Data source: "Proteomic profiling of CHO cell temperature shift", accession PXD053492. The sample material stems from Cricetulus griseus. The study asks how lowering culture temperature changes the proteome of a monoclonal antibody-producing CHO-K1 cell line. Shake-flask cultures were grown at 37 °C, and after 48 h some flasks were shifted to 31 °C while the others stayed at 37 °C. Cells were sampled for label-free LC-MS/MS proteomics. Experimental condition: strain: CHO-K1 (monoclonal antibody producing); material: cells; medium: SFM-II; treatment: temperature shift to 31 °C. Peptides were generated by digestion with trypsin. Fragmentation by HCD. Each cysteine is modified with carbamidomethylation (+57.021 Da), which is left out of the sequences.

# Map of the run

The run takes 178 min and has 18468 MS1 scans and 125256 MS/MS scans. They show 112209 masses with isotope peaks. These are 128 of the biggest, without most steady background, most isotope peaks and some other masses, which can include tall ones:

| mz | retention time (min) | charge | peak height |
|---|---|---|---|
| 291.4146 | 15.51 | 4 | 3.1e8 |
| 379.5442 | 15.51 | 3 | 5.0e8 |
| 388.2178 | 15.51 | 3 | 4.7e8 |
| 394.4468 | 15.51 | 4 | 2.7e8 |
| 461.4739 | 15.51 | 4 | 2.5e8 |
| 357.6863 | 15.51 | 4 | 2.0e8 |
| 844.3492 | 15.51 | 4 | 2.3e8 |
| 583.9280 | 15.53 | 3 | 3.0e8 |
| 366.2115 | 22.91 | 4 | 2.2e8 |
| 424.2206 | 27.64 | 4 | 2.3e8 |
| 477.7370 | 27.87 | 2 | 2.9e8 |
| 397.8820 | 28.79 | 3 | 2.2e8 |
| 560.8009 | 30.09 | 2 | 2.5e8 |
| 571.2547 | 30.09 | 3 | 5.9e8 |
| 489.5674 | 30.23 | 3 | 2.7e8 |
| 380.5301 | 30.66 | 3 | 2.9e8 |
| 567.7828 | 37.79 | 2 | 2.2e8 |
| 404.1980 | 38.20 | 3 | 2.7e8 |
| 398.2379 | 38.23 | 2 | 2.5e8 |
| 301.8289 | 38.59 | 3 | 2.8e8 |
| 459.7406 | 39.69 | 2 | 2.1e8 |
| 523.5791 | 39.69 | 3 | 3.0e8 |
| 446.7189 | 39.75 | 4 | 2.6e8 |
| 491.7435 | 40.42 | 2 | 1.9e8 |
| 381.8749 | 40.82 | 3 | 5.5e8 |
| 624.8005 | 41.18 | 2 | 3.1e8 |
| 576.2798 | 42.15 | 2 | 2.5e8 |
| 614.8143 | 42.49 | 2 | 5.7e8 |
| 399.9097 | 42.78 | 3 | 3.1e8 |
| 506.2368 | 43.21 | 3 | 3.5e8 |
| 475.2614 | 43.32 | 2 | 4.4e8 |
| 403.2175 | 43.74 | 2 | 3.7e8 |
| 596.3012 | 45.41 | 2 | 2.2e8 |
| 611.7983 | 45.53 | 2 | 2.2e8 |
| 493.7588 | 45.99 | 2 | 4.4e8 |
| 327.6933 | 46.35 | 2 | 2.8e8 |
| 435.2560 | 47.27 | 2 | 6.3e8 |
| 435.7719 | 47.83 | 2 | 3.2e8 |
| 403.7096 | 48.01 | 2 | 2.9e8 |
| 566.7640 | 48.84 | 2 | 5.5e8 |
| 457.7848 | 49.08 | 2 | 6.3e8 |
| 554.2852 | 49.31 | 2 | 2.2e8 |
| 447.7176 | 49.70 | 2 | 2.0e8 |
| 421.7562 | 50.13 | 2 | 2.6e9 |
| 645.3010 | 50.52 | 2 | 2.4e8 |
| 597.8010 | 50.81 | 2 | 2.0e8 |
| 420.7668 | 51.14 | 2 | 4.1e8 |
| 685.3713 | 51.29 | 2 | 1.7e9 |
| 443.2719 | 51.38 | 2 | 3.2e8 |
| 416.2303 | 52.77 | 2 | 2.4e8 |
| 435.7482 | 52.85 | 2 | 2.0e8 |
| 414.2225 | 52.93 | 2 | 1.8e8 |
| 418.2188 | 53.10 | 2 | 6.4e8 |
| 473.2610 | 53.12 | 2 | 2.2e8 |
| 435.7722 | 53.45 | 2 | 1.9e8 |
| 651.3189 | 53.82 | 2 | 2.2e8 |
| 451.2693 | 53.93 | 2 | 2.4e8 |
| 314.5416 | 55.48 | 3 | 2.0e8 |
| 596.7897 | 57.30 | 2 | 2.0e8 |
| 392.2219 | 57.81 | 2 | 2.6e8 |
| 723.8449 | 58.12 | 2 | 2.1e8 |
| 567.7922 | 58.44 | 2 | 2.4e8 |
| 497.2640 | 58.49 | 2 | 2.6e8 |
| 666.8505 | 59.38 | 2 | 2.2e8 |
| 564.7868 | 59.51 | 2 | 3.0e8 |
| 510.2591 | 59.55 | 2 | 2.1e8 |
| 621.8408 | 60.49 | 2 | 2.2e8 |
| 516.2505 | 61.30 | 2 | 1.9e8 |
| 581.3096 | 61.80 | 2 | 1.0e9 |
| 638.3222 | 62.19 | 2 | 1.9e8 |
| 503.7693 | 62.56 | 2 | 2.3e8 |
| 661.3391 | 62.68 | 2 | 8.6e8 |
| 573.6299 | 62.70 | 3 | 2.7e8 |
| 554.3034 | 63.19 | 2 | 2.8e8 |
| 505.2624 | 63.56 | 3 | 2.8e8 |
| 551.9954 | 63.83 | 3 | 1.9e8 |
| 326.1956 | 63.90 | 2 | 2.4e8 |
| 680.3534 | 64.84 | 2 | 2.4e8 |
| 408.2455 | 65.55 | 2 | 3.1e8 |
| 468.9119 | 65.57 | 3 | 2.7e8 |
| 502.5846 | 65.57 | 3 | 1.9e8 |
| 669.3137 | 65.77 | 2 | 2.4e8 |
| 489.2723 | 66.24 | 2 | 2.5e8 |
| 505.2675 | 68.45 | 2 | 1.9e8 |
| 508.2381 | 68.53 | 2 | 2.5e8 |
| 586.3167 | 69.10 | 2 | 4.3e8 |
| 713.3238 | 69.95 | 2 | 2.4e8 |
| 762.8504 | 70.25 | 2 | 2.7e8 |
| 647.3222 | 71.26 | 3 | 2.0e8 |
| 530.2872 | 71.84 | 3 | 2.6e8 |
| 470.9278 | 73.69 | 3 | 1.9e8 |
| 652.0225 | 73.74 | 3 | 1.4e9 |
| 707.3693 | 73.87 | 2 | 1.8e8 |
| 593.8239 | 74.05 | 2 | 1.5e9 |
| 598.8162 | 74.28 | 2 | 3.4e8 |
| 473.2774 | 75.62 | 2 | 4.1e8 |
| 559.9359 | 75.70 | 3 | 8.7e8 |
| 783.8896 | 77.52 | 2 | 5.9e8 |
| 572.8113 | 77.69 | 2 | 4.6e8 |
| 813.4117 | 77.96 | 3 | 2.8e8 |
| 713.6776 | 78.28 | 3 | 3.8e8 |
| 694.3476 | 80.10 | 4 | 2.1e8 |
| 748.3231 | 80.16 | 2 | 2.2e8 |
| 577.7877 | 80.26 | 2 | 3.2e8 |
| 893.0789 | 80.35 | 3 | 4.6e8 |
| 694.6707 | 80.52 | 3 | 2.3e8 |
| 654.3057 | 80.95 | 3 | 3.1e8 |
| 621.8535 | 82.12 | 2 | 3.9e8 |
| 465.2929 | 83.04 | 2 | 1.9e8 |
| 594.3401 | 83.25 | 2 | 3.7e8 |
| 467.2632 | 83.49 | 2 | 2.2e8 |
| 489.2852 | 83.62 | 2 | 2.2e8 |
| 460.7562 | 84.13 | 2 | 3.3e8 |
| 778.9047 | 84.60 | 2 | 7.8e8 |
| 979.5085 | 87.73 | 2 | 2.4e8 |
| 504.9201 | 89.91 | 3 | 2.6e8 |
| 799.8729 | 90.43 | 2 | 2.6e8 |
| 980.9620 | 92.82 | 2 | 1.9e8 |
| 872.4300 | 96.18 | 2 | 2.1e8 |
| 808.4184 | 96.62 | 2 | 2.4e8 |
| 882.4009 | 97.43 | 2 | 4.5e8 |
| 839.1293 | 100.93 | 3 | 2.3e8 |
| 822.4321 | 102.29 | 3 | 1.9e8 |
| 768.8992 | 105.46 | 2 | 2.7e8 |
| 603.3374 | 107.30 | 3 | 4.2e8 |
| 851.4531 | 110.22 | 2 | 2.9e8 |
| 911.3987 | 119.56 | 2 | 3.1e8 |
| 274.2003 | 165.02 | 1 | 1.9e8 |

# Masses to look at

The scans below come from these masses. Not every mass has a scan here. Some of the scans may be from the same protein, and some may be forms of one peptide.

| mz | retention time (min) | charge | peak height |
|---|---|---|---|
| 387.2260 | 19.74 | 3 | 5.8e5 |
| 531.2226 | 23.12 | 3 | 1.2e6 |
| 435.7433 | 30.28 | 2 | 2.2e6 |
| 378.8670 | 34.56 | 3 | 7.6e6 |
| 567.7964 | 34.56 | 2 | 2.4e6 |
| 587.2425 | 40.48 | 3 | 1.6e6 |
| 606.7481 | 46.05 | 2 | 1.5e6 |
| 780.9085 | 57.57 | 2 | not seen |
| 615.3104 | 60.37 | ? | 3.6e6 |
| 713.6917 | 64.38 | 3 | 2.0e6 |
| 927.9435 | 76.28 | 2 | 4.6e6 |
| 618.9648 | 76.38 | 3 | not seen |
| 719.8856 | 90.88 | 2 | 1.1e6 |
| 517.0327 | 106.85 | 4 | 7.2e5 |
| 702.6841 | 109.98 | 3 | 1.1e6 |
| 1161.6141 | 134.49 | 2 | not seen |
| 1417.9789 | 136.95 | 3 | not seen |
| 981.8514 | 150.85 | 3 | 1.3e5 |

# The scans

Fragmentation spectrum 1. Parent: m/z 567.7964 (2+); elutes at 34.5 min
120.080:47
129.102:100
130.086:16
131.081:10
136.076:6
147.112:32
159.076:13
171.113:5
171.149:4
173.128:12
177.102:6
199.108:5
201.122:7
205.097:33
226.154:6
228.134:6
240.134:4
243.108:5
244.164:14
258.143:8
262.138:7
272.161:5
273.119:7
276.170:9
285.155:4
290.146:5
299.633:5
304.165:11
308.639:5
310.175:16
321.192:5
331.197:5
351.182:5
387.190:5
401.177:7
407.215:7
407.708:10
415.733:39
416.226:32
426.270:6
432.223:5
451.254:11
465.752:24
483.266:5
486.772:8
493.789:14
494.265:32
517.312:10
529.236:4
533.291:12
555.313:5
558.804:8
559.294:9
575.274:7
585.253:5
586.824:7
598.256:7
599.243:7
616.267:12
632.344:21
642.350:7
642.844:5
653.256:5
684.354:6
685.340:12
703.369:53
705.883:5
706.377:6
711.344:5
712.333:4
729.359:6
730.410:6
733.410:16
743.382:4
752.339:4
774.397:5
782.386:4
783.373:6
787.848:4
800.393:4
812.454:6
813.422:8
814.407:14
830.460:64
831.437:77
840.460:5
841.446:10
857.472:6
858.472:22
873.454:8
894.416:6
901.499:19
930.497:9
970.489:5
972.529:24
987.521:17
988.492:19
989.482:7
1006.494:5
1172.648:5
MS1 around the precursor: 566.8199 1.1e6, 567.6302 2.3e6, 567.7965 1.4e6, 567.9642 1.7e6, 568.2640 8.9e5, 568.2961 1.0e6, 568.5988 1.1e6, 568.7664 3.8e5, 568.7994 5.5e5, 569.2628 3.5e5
Ions assigned:
| m/z | ion |
|---|---|
| 147.112 | y1 +K |
| 262.138 | y2 +D |
| 517.312 | y4 +RV |
| 632.344 | y5 +D |
| 703.369 | y6 +A |
| 831.437 | y7 +Q |
| 416.226 | y7²⁺ |
| 930.497 | y8 +V |
| 465.752 | y8²⁺ |
| 987.521 | y9 +G |
| 494.265 | y9²⁺ |
| 205.097 | b2 +FG |
| 304.165 | b3 +V |
| 432.223 | b4 +Q |
| 774.397 | b7 +ADR |
| 873.454 | b8 +V |
| 988.492 | b9 +D |
| 129.102 | y1-H2O |
| 130.086 | y1-NH3 |
| 813.422 | y7-H2O |
| 814.407 | y7-NH3 |
| 407.215 | y7-H2O²⁺ |
| 407.708 | y7-NH3²⁺ |
| 970.489 | b9-H2O |
| 177.102 | a2 |
| 276.170 | a3 |
| 558.804 | prec-H2O²⁺ |
| 559.294 | prec-NH3²⁺ |
| 228.134 | VQ internal |
| 285.155 | GVQ internal |
| 120.080 | Imm-F |
Proposed sequence: FGVQADRVDK (99%)

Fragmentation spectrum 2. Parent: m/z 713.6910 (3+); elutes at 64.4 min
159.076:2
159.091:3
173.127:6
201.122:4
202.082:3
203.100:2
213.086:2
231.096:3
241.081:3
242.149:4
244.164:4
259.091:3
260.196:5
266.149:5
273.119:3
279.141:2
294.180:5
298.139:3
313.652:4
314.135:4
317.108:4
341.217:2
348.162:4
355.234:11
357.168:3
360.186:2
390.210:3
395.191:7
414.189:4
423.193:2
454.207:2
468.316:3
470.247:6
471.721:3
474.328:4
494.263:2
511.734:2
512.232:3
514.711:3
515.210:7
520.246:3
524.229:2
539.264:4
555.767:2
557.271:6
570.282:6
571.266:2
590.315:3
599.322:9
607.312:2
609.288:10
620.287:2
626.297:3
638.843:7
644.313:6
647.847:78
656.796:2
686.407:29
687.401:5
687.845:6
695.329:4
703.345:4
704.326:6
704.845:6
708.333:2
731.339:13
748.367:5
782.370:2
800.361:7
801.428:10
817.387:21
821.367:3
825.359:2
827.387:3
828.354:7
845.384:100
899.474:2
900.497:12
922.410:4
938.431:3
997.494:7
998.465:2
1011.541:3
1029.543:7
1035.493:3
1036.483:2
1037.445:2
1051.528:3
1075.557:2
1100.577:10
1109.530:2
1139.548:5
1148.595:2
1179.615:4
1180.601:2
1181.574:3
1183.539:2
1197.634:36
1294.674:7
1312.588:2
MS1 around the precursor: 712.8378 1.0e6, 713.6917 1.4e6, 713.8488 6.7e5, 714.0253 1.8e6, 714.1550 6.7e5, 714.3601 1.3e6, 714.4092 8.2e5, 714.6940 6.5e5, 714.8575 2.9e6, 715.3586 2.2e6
Ions assigned:
| m/z | ion |
|---|---|
| 260.196 | y2 +LK |
| 474.328 | y4 +TI |
| 686.407 | y6 +PD |
| 801.428 | y7 +D |
| 900.497 | y8 +V |
| 1029.543 | y9 +E |
| 1100.577 | y10 +A |
| 1197.634 | y11 +P |
| 599.322 | y11²⁺ |
| 1294.674 | y12 +P |
| 647.847 | y12²⁺ |
| 470.247 | b5 |
| 557.271 | b6 +S |
| 279.141 | b6²⁺ |
| 644.313 | b7 +S |
| 731.339 | b8 +S |
| 845.384 | b9 +N |
| 423.193 | b9²⁺ |
| 471.721 | b10²⁺ +P |
| 520.246 | b11²⁺ +P |
| 555.767 | b12²⁺ +A |
| 620.287 | b13²⁺ +E |
| 1011.541 | y9-H2O |
| 1179.615 | y11-H2O |
| 1180.601 | y11-NH3 |
| 590.315 | y11-H2O²⁺ |
| 638.843 | y12-H2O²⁺ |
| 539.264 | b6-H2O |
| 626.297 | b7-H2O |
| 313.652 | b7-H2O²⁺ |
| 357.168 | b8-H2O²⁺ |
| 828.354 | b9-NH3 |
| 414.189 | b9-H2O²⁺ |
| 511.734 | b11-NH3²⁺ |
| 703.345 | a8 |
| 817.387 | a9 |
| 159.076 | AS internal |
| 202.082 | SN internal |
| 213.086 | DP internal |
| 266.149 | PPA internal |
| 298.139 | PAE internal |
| 314.135 | PDT internal |
| 395.191 | PPAE internal |
| 494.263 | PPAEV internal |
| 512.232 | PAEVD internal |
| 609.288 | PPAEVD internal |
Proposed sequence: RGNAASSSNPPAEVDPDTILK (99%)

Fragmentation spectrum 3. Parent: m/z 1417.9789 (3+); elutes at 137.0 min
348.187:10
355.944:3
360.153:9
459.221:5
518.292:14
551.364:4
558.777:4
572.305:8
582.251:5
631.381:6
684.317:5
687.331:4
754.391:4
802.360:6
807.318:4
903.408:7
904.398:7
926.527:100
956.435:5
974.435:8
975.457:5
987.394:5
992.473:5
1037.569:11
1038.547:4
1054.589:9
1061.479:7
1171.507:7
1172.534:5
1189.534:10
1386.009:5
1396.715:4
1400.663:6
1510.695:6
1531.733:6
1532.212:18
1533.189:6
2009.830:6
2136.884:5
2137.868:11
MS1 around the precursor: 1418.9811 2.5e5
Ions assigned:
| m/z | ion |
|---|---|
| 348.187 | y3 +SNK |
| 518.292 | y5 +GL |
| 631.381 | y6 +L |
| 926.527 | y9 +PPT |
| 1054.589 | y10 +Q |
| 360.153 | b3 +DPF |
| 459.221 | b4 +V |
| 572.305 | b5 +L |
| 687.331 | b6 +D |
| 802.360 | b7 +D |
| 903.408 | b8 +T |
| 974.435 | b9 +A |
| 1061.479 | b10 +S |
| 1189.534 | b11 +Q |
| 1037.569 | y10-NH3 |
| 754.391 | y14-NH3²⁺ |
| 956.435 | b9-H2O |
Proposed sequence: DPFVLDDTASQPGDNDEPFDFFEQQDQVQPPTLGLSNK at M+1 (35%); else DPFVLDDTASQPGDN[+0.9840]DEPFDFFEQQDQVQPPTLGLSNK (30%); else DPFVLDDTASQPGDNDEPFDFFEQQDQ[+0.9840]VQPPTLGLSNK (10%); else DPFVLDDTASQPGDNDEPFDFFEQQ[+0.9840]DQVQPPTLGLSNK (5%)
The extra dalton could be deamidation or an isotope peak.

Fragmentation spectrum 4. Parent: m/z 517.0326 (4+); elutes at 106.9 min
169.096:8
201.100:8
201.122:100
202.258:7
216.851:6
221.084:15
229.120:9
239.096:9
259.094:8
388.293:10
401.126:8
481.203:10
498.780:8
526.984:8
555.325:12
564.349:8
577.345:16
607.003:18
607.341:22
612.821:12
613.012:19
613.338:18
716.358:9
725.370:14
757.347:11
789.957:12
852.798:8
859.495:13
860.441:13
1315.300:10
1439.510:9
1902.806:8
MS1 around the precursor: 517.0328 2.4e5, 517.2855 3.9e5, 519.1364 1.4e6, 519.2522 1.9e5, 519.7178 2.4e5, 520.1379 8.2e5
Ions assigned:
| m/z | ion |
|---|---|
| 388.293 | y3 +IKK |
| 859.495 | y7 |
| 498.780 | y8²⁺ +H |
| 555.325 | y9²⁺ +I |
| 526.984 | y13³⁺ |
| 613.012 | y15³⁺ +EE |
| 229.120 | b2 +DI |
| 201.122 | a2 |
| 259.094 | EE internal |
Proposed sequence: DIEEIIKDIHNLEDIKK (90%)

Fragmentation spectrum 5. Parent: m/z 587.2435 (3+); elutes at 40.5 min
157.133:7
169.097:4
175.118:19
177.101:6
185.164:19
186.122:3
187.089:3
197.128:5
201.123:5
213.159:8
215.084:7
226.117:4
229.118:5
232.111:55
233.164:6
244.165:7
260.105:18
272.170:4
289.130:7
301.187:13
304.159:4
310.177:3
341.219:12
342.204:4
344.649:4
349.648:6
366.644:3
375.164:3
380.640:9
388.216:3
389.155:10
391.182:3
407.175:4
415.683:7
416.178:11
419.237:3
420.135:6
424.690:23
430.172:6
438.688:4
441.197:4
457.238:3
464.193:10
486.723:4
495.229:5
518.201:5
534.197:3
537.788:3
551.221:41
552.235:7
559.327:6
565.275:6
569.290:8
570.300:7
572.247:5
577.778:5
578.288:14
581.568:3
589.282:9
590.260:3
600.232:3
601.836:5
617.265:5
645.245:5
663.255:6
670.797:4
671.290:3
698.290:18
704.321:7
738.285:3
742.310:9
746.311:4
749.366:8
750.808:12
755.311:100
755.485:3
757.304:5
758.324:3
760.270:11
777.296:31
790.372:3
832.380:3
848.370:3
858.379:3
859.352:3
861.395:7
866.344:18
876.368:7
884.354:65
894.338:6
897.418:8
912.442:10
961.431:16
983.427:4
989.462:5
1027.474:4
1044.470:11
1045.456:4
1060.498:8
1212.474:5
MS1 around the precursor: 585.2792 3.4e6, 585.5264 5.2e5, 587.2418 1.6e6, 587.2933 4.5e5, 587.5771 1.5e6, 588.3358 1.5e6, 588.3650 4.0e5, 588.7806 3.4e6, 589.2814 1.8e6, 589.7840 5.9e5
Ions assigned:
| m/z | ion |
|---|---|
| 175.118 | y1 +R |
| 304.159 | y2 +E |
| 464.193 | y3 +C |
| 551.221 | y4 +S |
| 698.290 | y5 +F |
| 349.648 | y5²⁺ |
| 755.311 | y6 +G |
| 884.354 | y7 +E |
| 983.427 | y8 +V |
| 1212.474 | y10 +DN |
| 670.797 | y11²⁺ +K |
| 750.808 | y12²⁺ +C |
| 260.105 | b2 +CV |
| 420.135 | b3 +C |
| 663.255 | b5 +KD |
| 777.296 | b6 +N |
| 389.155 | b6²⁺ |
| 876.368 | b7 +V |
| 438.688 | b7²⁺ |
| 534.197 | y4-NH3 |
| 738.285 | y6-NH3 |
| 866.344 | y7-H2O |
| 645.245 | b5-H2O |
| 760.270 | b6-NH3 |
| 380.640 | b6-NH3²⁺ |
| 859.352 | b7-NH3 |
| 430.172 | b7-NH3²⁺ |
| 232.111 | a2 |
| 848.370 | a7 |
| 581.568 | prec-NH3³⁺ |
| 201.123 | VE-CO internal |
| 229.118 | VE internal |
| 289.130 | CK internal |
| 457.238 | KDNV internal |
| 518.201 | CKDN internal |
Proposed sequence: CVCKDNVEGFSCER (99%)

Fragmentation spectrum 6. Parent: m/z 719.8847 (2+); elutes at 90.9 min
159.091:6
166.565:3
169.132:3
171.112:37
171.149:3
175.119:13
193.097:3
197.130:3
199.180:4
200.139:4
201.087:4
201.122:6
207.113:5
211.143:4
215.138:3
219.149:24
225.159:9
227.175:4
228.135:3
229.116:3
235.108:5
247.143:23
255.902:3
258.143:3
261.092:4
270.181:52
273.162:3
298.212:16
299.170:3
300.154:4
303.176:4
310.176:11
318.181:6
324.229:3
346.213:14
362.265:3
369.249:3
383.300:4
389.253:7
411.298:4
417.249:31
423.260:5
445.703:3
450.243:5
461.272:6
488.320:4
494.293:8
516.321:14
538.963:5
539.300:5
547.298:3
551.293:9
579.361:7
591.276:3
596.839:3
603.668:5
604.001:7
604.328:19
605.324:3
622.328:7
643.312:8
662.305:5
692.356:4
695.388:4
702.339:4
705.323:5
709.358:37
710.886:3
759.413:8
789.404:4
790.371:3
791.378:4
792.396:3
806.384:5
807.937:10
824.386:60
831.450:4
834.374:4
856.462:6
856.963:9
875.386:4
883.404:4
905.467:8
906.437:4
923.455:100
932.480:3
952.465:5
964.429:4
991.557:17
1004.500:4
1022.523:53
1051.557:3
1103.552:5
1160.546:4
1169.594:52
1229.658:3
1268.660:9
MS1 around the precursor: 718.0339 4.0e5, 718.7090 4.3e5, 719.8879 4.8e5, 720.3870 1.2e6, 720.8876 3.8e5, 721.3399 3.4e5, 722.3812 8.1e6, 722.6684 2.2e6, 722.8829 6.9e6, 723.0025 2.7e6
Ions assigned:
| m/z | ion |
|---|---|
| 175.119 | y1 +R |
| 303.176 | y2 +Q |
| 450.243 | y3 +F |
| 551.293 | y4 +T |
| 622.328 | y5 +A |
| 709.358 | y6 +S |
| 824.386 | y7 +D |
| 923.455 | y8 +V |
| 1022.523 | y9 +V |
| 1169.594 | y10 +F |
| 1268.660 | y11 +V |
| 171.112 | b2 +AV |
| 270.181 | b3 +V |
| 417.249 | b4 +F |
| 516.321 | b5 +V |
| 806.384 | y7-H2O |
| 906.437 | y8-NH3 |
| 389.253 | a4 |
| 488.320 | a5 |
| 710.886 | prec-H2O²⁺ |
| 219.149 | VF-CO internal |
| 247.143 | VF internal |
| 346.213 | VVF internal |
Proposed sequence: AVVFVVDSATFQR (99%)

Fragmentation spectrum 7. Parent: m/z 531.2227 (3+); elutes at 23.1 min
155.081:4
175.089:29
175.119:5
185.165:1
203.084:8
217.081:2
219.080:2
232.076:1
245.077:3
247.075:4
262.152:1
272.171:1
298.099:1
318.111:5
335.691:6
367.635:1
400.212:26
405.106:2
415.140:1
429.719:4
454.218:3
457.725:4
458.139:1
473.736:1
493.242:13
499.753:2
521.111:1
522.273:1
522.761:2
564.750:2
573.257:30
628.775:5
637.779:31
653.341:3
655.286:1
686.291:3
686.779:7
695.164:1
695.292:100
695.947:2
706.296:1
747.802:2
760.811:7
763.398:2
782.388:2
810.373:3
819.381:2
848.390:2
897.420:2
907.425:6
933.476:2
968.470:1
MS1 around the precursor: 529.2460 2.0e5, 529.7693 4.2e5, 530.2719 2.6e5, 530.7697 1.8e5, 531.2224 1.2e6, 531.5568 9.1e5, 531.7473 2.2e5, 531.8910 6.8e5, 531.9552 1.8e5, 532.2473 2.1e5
Ions assigned:
| m/z | ion |
|---|---|
| 175.119 | y1 +R |
| 335.691 | y6²⁺ |
| 400.212 | y7²⁺ +E |
| 457.725 | y8²⁺ +D |
| 493.242 | y9²⁺ +A |
| 573.257 | y10²⁺ +C |
| 637.779 | y11²⁺ +E |
| 695.292 | y12²⁺ +D |
| 760.811 | y13²⁺ +M |
| 203.084 | b2 +AM |
| 318.111 | b3 +D |
| 653.341 | y6-NH3 |
| 782.388 | y7-NH3 |
| 897.420 | y8-NH3 |
| 564.750 | y10-NH3²⁺ |
| 628.775 | y11-H2O²⁺ |
| 686.291 | y12-H2O²⁺ |
| 686.779 | y12-NH3²⁺ |
| 175.089 | a2 |
| 217.081 | DE-CO internal |
| 219.080 | MD-CO internal |
| 232.076 | CA internal |
| 245.077 | DE internal |
| 247.075 | MD internal |
| 405.106 | DEC internal |
Proposed sequence: AMDECADEGGRPQR (99%)

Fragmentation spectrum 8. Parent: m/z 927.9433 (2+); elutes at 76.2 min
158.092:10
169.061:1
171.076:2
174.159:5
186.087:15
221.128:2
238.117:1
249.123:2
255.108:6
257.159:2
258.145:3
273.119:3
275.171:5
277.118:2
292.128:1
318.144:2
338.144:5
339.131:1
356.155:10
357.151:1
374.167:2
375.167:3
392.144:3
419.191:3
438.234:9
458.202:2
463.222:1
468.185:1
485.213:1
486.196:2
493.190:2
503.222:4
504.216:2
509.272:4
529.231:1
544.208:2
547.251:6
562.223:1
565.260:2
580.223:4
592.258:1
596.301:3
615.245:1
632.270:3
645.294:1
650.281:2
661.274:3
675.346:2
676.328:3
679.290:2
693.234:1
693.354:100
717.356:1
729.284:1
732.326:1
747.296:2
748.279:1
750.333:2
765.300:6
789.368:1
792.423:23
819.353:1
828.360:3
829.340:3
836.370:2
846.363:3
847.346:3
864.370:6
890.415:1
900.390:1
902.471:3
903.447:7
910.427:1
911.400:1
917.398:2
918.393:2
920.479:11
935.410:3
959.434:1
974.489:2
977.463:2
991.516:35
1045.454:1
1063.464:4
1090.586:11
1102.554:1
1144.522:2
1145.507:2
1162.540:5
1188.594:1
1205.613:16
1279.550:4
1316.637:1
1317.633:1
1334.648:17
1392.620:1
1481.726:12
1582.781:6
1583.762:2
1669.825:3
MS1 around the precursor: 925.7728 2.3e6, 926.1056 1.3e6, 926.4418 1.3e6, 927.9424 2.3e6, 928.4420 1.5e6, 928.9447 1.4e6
Ions assigned:
| m/z | ion |
|---|---|
| 275.171 | y2 +QK |
| 438.234 | y3 +Y |
| 509.272 | y4 +A |
| 596.301 | y5 +S |
| 693.354 | y6 +P |
| 792.423 | y7 +V |
| 920.479 | y8 +Q |
| 991.516 | y9 +A |
| 1090.586 | y10 +V |
| 1205.613 | y11 +D |
| 1334.648 | y12 +E |
| 1481.726 | y13 +F |
| 1582.781 | y14 +T |
| 1669.825 | y15 +S |
| 186.087 | b2 +NA |
| 273.119 | b3 +S |
| 374.167 | b4 +T |
| 650.281 | b6 +FE |
| 765.300 | b7 +D |
| 864.370 | b8 +V |
| 935.410 | b9 +A |
| 1063.464 | b10 +Q |
| 1162.540 | b11 +V |
| 257.159 | y2-H2O |
| 258.145 | y2-NH3 |
| 675.346 | y6-H2O |
| 676.328 | y6-NH3 |
| 902.471 | y8-H2O |
| 903.447 | y8-NH3 |
| 974.489 | y9-NH3 |
| 1188.594 | y11-NH3 |
| 1316.637 | y12-H2O |
| 1317.633 | y12-NH3 |
| 169.061 | b2-NH3 |
| 255.108 | b3-H2O |
| 356.155 | b4-H2O |
| 503.222 | b5-H2O |
| 504.216 | b5-NH3 |
| 632.270 | b6-H2O |
| 747.296 | b7-H2O |
| 748.279 | b7-NH3 |
| 846.363 | b8-H2O |
| 847.346 | b8-NH3 |
| 917.398 | b9-H2O |
| 918.393 | b9-NH3 |
| 1045.454 | b10-H2O |
| 1144.522 | b11-H2O |
| 1145.507 | b11-NH3 |
| 158.092 | a2 |
| 221.128 | TF-CO internal |
| 249.123 | TF internal |
| 277.118 | FE internal |
| 292.128 | YQ internal |
| 392.144 | FED internal |
| 419.191 | PSAY internal |
| 493.190 | TFED internal |
| 547.251 | PSAYQ internal |
Proposed sequence: NASTFEDVAQVPSAYQK (99%)

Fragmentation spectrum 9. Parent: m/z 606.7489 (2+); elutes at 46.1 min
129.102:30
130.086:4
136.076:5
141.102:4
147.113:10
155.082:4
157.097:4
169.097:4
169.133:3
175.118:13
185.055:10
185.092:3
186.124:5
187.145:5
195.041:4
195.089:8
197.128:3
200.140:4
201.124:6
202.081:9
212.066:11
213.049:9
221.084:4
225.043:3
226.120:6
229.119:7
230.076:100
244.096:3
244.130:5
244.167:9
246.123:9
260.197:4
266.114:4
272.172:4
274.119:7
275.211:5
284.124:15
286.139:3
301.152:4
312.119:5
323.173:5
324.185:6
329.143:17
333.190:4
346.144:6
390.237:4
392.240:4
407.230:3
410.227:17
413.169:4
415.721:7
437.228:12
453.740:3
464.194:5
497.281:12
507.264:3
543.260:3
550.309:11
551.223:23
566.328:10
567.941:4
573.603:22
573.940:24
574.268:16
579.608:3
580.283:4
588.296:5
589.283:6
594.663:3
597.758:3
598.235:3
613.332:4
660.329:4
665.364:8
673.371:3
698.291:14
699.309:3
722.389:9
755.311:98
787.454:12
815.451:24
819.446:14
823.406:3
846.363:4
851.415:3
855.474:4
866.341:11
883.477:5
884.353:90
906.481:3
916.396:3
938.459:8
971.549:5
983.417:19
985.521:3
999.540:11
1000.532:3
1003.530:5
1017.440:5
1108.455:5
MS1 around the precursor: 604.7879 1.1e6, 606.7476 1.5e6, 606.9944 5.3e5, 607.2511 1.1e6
Against scan 5, this peptide measures about 547.23 Da lighter. Recurring here: scan 5's y1, y3, y4, y5, y6, y7 and y8. Moved by the same mass: that scan's b6 to 230.076 (b2 here), b7 to 329.143 (b3 here).
Ions assigned:
| m/z | ion |
|---|---|
| 175.118 | y1 +R |
| 464.194 | y3 +CE |
| 551.223 | y4 +S |
| 698.291 | y5 +F |
| 755.311 | y6 +G |
| 884.353 | y7 +E |
| 983.417 | y8 +V |
| 230.076 | b2 +DN |
| 329.143 | b3 +V |
| 866.341 | y7-H2O |
| 212.066 | b2-H2O |
| 213.049 | b2-NH3 |
| 312.119 | b3-NH3 |
| 202.081 | a2 |
| 301.152 | a3 |
| 598.235 | prec-NH3²⁺ |
| 201.124 | VE-CO internal |
| 229.119 | VE internal |
| 286.139 | VEG internal |
Proposed sequence: DNVEGFSCER (99%)

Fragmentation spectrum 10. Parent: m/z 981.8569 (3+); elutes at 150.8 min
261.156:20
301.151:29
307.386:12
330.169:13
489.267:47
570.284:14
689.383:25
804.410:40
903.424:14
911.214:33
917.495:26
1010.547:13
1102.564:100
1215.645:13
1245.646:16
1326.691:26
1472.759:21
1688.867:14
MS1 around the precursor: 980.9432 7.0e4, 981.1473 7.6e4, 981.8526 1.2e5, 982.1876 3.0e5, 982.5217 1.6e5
Ions assigned:
| m/z | ion |
|---|---|
| 261.156 | y2 +NK |
| 489.267 | y4 +DL |
| 689.383 | y6 +TV |
| 804.410 | y7 +D |
| 917.495 | y8 +L |
| 1472.759 | y13 |
| 301.151 | b3 +NSV |
| 1326.691 | y12-NH3 |
| 570.284 | b6-H2O |
Proposed sequence: NSVSSLLSQLTDLLEQLGQLDTVDLNK (90%)

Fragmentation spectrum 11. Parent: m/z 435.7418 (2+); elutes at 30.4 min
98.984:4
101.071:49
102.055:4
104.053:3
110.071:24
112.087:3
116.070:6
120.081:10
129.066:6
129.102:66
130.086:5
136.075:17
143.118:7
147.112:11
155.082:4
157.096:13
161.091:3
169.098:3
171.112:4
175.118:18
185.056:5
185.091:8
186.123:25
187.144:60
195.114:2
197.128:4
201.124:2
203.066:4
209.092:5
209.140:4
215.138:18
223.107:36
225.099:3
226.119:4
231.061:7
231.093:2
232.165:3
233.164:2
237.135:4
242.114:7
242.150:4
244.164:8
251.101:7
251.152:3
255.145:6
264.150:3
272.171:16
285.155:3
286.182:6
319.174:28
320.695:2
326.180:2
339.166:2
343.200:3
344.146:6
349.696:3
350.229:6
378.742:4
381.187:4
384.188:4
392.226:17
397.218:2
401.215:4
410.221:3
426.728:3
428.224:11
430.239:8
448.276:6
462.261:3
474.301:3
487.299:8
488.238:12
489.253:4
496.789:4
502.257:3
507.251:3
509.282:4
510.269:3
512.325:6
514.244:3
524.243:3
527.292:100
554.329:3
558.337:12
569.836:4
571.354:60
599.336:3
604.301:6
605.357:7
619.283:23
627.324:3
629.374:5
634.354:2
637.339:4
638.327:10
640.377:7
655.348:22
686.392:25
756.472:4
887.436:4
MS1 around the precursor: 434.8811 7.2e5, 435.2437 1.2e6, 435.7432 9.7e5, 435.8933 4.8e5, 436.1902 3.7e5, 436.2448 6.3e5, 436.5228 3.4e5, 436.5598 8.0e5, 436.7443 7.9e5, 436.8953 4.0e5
Ions assigned:
| m/z | ion |
|---|---|
| 175.118 | y1 +R |
| 272.171 | y2 +P |
| 430.239 | y4 +SA |
| 264.150 | y5²⁺ +P |
| 655.348 | y6 +Q |
| 215.138 | b2 +TL |
| 343.200 | b3 +Q |
| 255.145 | y2-NH3 |
| 326.180 | y3-NH3 |
| 509.282 | y5-H2O |
| 510.269 | y5-NH3 |
| 637.339 | y6-H2O |
| 638.327 | y6-NH3 |
| 319.174 | y6-H2O²⁺ |
| 197.128 | b2-H2O |
| 187.144 | a2 |
| 426.728 | prec-NH3²⁺ |
| 384.188 | QPSA internal |
| 101.071 | Imm-Q |
| 112.087 | Imm-R-NH3 |
Proposed sequence: TLQPSAPR at M+1 (85%)

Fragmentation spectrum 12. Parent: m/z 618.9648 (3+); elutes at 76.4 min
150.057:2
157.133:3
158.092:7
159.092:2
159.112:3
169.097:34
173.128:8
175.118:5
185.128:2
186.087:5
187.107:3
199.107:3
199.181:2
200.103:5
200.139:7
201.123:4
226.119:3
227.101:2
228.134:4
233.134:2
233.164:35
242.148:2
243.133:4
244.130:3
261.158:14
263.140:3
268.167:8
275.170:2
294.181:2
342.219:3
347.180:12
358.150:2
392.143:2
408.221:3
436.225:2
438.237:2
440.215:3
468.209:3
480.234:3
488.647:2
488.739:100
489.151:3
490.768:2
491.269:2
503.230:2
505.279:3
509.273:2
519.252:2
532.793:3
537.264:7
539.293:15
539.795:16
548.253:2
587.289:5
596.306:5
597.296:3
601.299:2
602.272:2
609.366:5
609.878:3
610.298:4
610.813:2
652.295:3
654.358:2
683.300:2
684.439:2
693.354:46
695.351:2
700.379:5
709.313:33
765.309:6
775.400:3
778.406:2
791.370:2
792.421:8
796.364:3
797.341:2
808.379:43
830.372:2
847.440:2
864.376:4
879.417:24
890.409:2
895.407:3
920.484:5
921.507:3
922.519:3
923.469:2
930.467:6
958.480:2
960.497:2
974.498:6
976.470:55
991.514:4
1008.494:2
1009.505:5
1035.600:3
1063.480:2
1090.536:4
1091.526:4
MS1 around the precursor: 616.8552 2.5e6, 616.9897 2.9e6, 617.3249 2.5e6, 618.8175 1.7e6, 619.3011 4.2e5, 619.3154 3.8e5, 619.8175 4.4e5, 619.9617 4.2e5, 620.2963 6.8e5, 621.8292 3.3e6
Same neutral mass as scan 8, in a different charge state and at about the same time. Recurring here: that scan's y2, y3, y4, y5, y6, y7, y8 and y9.
Ions assigned:
| m/z | ion |
|---|---|
| 275.170 | y2 +QK |
| 438.237 | y3 +Y |
| 509.273 | y4 +A |
| 596.306 | y5 +S |
| 693.354 | y6 +P |
| 347.180 | y6²⁺ |
| 792.421 | y7 +V |
| 920.484 | y8 +Q |
| 991.514 | y9 +A |
| 186.087 | b2 +NA |
| 765.309 | b7 |
| 864.376 | b8 +V |
| 1063.480 | b10 +AQ |
| 775.400 | y7-NH3 |
| 974.498 | y9-NH3 |
| 503.230 | b5-H2O |
| 158.092 | a2 |
Proposed sequence: NASTFEDVAQVPSAYQK (99%)

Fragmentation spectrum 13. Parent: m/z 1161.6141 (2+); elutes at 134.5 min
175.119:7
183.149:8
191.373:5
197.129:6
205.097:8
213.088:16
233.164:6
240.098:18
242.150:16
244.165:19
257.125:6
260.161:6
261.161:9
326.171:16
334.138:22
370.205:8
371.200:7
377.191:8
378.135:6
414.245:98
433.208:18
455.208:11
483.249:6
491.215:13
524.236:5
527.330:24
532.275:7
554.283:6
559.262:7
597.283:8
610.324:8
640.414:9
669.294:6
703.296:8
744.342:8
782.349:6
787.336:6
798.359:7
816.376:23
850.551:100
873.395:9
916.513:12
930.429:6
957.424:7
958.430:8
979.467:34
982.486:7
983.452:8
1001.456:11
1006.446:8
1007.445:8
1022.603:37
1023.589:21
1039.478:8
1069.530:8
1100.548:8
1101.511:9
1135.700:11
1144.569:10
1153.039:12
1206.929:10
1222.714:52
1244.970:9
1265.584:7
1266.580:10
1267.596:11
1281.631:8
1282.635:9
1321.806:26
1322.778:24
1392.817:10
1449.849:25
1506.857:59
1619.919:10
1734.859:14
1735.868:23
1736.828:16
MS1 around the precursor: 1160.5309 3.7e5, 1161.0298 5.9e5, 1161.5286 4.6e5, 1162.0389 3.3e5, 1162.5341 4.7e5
Ions assigned:
| m/z | ion |
|---|---|
| 175.119 | y1 +R |
| 414.245 | y4 +PAA |
| 527.330 | y5 +L |
| 640.414 | y6 +L |
| 850.551 | y8 +PL |
| 1022.603 | y10 +GD |
| 1135.700 | y11 +L |
| 1222.714 | y12 +S |
| 1321.806 | y13 +V |
| 1392.817 | y14 +A |
| 1449.849 | y15 +G |
| 1506.857 | y16 +G |
| 1619.919 | y17 +L |
| 916.513 | y19²⁺ +PD |
| 261.161 | b2 +LF |
| 491.215 | b4 +DD |
| 703.296 | b6 +PD |
| 816.376 | b7 +L |
| 873.395 | b8 +G |
| 930.429 | b9 +G |
| 1001.456 | b10 +A |
| 798.359 | b7-H2O |
| 983.452 | b10-H2O |
| 1282.635 | b13-H2O |
| 233.164 | a2 |
| 213.088 | DP internal |
| 326.171 | PDL internal |
Proposed sequence: LFDDPDLGGAVSLGDPLLLPAAR (99%)

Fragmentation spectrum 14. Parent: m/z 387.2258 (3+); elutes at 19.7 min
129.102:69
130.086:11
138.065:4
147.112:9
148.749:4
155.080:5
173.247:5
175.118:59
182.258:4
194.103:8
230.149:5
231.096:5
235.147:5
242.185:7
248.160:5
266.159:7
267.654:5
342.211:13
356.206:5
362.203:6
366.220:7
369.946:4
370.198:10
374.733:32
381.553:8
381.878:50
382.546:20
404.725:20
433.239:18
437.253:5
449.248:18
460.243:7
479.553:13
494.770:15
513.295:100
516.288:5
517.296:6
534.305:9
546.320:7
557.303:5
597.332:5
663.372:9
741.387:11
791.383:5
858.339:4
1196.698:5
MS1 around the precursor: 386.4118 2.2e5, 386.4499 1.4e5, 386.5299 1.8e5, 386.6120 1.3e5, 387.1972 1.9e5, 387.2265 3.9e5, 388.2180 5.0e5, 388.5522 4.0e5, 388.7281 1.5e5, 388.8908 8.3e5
Ions assigned:
| m/z | ion |
|---|---|
| 147.112 | y1 +K |
| 248.160 | y2 +T |
| 362.203 | y3 +N |
| 433.239 | y4 +A |
| 546.320 | y5 +L |
| 516.288 | y9²⁺ |
| 242.185 | b2 +KL |
| 129.102 | y1-H2O |
| 130.086 | y1-NH3 |
| 230.149 | y2-H2O |
| 381.553 | prec-NH3³⁺ |
Proposed sequence: KLKDELANTK (90%)

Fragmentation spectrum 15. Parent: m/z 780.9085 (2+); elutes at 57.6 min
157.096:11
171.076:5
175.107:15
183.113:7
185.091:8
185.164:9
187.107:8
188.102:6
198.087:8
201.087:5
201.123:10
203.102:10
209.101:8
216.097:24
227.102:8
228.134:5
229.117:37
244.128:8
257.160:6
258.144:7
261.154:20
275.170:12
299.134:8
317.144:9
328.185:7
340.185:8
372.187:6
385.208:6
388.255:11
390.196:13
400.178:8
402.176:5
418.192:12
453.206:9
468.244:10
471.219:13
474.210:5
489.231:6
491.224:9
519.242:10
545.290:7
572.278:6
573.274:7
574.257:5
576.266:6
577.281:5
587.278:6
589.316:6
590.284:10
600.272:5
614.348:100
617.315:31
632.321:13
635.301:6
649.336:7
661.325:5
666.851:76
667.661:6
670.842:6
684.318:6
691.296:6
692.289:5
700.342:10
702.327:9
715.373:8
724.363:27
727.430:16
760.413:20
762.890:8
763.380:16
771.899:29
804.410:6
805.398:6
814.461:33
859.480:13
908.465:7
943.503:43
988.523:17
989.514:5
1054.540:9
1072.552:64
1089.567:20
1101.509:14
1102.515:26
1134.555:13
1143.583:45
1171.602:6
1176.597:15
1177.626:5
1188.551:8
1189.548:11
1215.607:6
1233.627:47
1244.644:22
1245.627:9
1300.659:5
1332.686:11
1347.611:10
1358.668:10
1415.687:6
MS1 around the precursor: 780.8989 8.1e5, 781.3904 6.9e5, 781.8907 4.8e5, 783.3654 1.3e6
Ions assigned:
| m/z | ion |
|---|---|
| 261.154 | y2 +NK |
| 390.196 | y3 +E |
| 519.242 | y4 +E |
| 632.321 | y5 +L |
| 760.413 | y6 +K |
| 859.480 | y7 +V |
| 988.523 | y8 +E |
| 1089.567 | y9 +T |
| 545.290 | y9²⁺ |
| 1176.597 | y10 +S |
| 1233.627 | y11 +G |
| 617.315 | y11²⁺ |
| 1332.686 | y12 +V |
| 666.851 | y12²⁺ |
| 724.363 | y13²⁺ +D |
| 229.117 | b2 +LD |
| 328.185 | b3 +V |
| 385.208 | b4 +G |
| 702.327 | b7 +STE |
| 1171.602 | b11 |
| 1300.659 | b12 +E |
| 244.128 | y2-NH3 |
| 372.187 | y3-H2O |
| 1072.552 | y9-NH3 |
| 1215.607 | y11-H2O |
| 684.318 | b7-H2O |
| 201.123 | a2 |
| 771.899 | prec-H2O²⁺ |
| 157.096 | VG internal |
Proposed sequence: LDVGSTEVKLEENK (99%)
Likely co-fragmented peptide: TTNTAEESLPEIQK, charge 2, m/z 780.89; its peaks: b2 203.102, y2 275.170, b3 317.144, y3 388.255, b4 418.192, b5 489.231, y5 614.348, y6 727.430, y7 814.461, y8 943.503, y10 1143.583, y12 1358.668

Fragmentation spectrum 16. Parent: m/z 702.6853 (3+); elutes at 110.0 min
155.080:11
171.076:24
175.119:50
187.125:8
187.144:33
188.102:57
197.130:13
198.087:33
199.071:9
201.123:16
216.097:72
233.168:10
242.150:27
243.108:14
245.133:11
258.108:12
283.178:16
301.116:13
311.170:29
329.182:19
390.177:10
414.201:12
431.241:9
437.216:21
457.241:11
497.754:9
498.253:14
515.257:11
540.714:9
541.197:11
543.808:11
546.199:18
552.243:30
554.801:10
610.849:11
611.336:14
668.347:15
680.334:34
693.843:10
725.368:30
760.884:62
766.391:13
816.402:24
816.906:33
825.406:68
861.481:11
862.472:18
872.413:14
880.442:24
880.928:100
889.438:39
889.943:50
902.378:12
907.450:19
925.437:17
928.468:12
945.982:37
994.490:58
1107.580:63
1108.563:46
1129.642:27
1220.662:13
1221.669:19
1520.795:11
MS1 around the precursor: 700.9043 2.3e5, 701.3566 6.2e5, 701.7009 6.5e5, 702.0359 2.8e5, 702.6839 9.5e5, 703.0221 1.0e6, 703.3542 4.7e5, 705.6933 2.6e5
Ions assigned:
| m/z | ion |
|---|---|
| 175.119 | y1 +R |
| 437.216 | y3 +FD |
| 552.243 | y4 +D |
| 680.334 | y5 +K |
| 907.450 | y7 +NL |
| 994.490 | y8 +S |
| 497.754 | y8²⁺ |
| 1107.580 | y9 +L |
| 1220.662 | y10 +I |
| 668.347 | y11²⁺ +D |
| 725.368 | y12²⁺ +N |
| 760.884 | y13²⁺ +A |
| 825.406 | y14²⁺ +E |
| 889.438 | y15²⁺ +Q |
| 945.982 | y16²⁺ +L |
| 216.097 | b2 +NT |
| 329.182 | b3 +L |
| 457.241 | b4 +Q |
| 816.402 | y14-H2O²⁺ |
| 816.906 | y14-NH3²⁺ |
| 880.442 | y15-H2O²⁺ |
| 880.928 | y15-NH3²⁺ |
| 198.087 | b2-H2O |
| 199.071 | b2-NH3 |
| 311.170 | b3-H2O |
| 188.102 | a2 |
| 201.123 | LS internal |
| 242.150 | LQ internal |
| 258.108 | QE internal |
| 301.116 | AND internal |
| 414.201 | ANDI internal |
| 889.943 | y15²⁺ 13C |
| 1221.669 | y10 13C |
Proposed sequence: NTLQEANDILSNLKDFDR (99%)

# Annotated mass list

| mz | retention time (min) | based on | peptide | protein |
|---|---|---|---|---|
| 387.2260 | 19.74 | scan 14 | KLKDELANTK | Bcap31 |
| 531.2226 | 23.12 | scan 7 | AMDECADEGGRPQR | Lamc1 |
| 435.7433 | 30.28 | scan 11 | TLQPSAPR at M+1 | Major vault protein (A0A061IB55) |
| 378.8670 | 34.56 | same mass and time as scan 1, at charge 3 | FGVQADRVDK | Cttn |
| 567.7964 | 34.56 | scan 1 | FGVQADRVDK | Cttn |
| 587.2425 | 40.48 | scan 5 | CVCKDNVEGFSCER | Lamc1 |
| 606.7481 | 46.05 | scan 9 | DNVEGFSCER | Lamc1 |
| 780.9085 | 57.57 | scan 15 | LDVGSTEVKLEENK | Bcap31 |
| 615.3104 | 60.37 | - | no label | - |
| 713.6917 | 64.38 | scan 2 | RGNAASSSNPPAEVDPDTILK | Poldip3 |
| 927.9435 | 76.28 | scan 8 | NASTFEDVAQVPSAYQK | Cttn |
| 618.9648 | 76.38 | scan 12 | NASTFEDVAQVPSAYQK | Cttn |
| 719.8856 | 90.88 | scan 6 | AVVFVVDSATFQR | Signal recognition particle receptor subunit beta (A0A9J7JXU9) |
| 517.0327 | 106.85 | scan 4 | DIEEIIKDIHNLEDIKK | Lamc1 |
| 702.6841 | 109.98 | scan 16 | NTLQEANDILSNLKDFDR | Lamc1 |
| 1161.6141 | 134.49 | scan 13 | LFDDPDLGGAVSLGDPLLLPAAR | Hs1bp3 |
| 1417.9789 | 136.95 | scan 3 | DPFVLDDTASQPGDNDEPFDFFEQQDQVQPPTLGLSNK at M+1 (only a guess) | Hs1bp3, if the peptide is right |
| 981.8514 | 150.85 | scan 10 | NSVSSLLSQLTDLLEQLGQLDTVDLNK | Lamc1 |

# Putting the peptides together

- Scans 1, 8 and 12: 2 peptides of Src substrate cortactin (Cttn, G3HQ69). These scans cover residues 162-171 and 320-336 of its 550 residues.
- Scans 4, 5, 7, 9, 10 and 16: 6 peptides of Laminin subunit gamma-1 (Lamc1, A0A8C2LYC0). These scans cover residues 34-47, 461-474, 1356-1373, 1506-1532 and 1576-1592 of its 1607 residues.
- Scans 14 and 15: 2 peptides of B-cell receptor-associated protein (Bcap31, G3HSX3). These scans cover residues 168-181 and 189-198 of its 245 residues.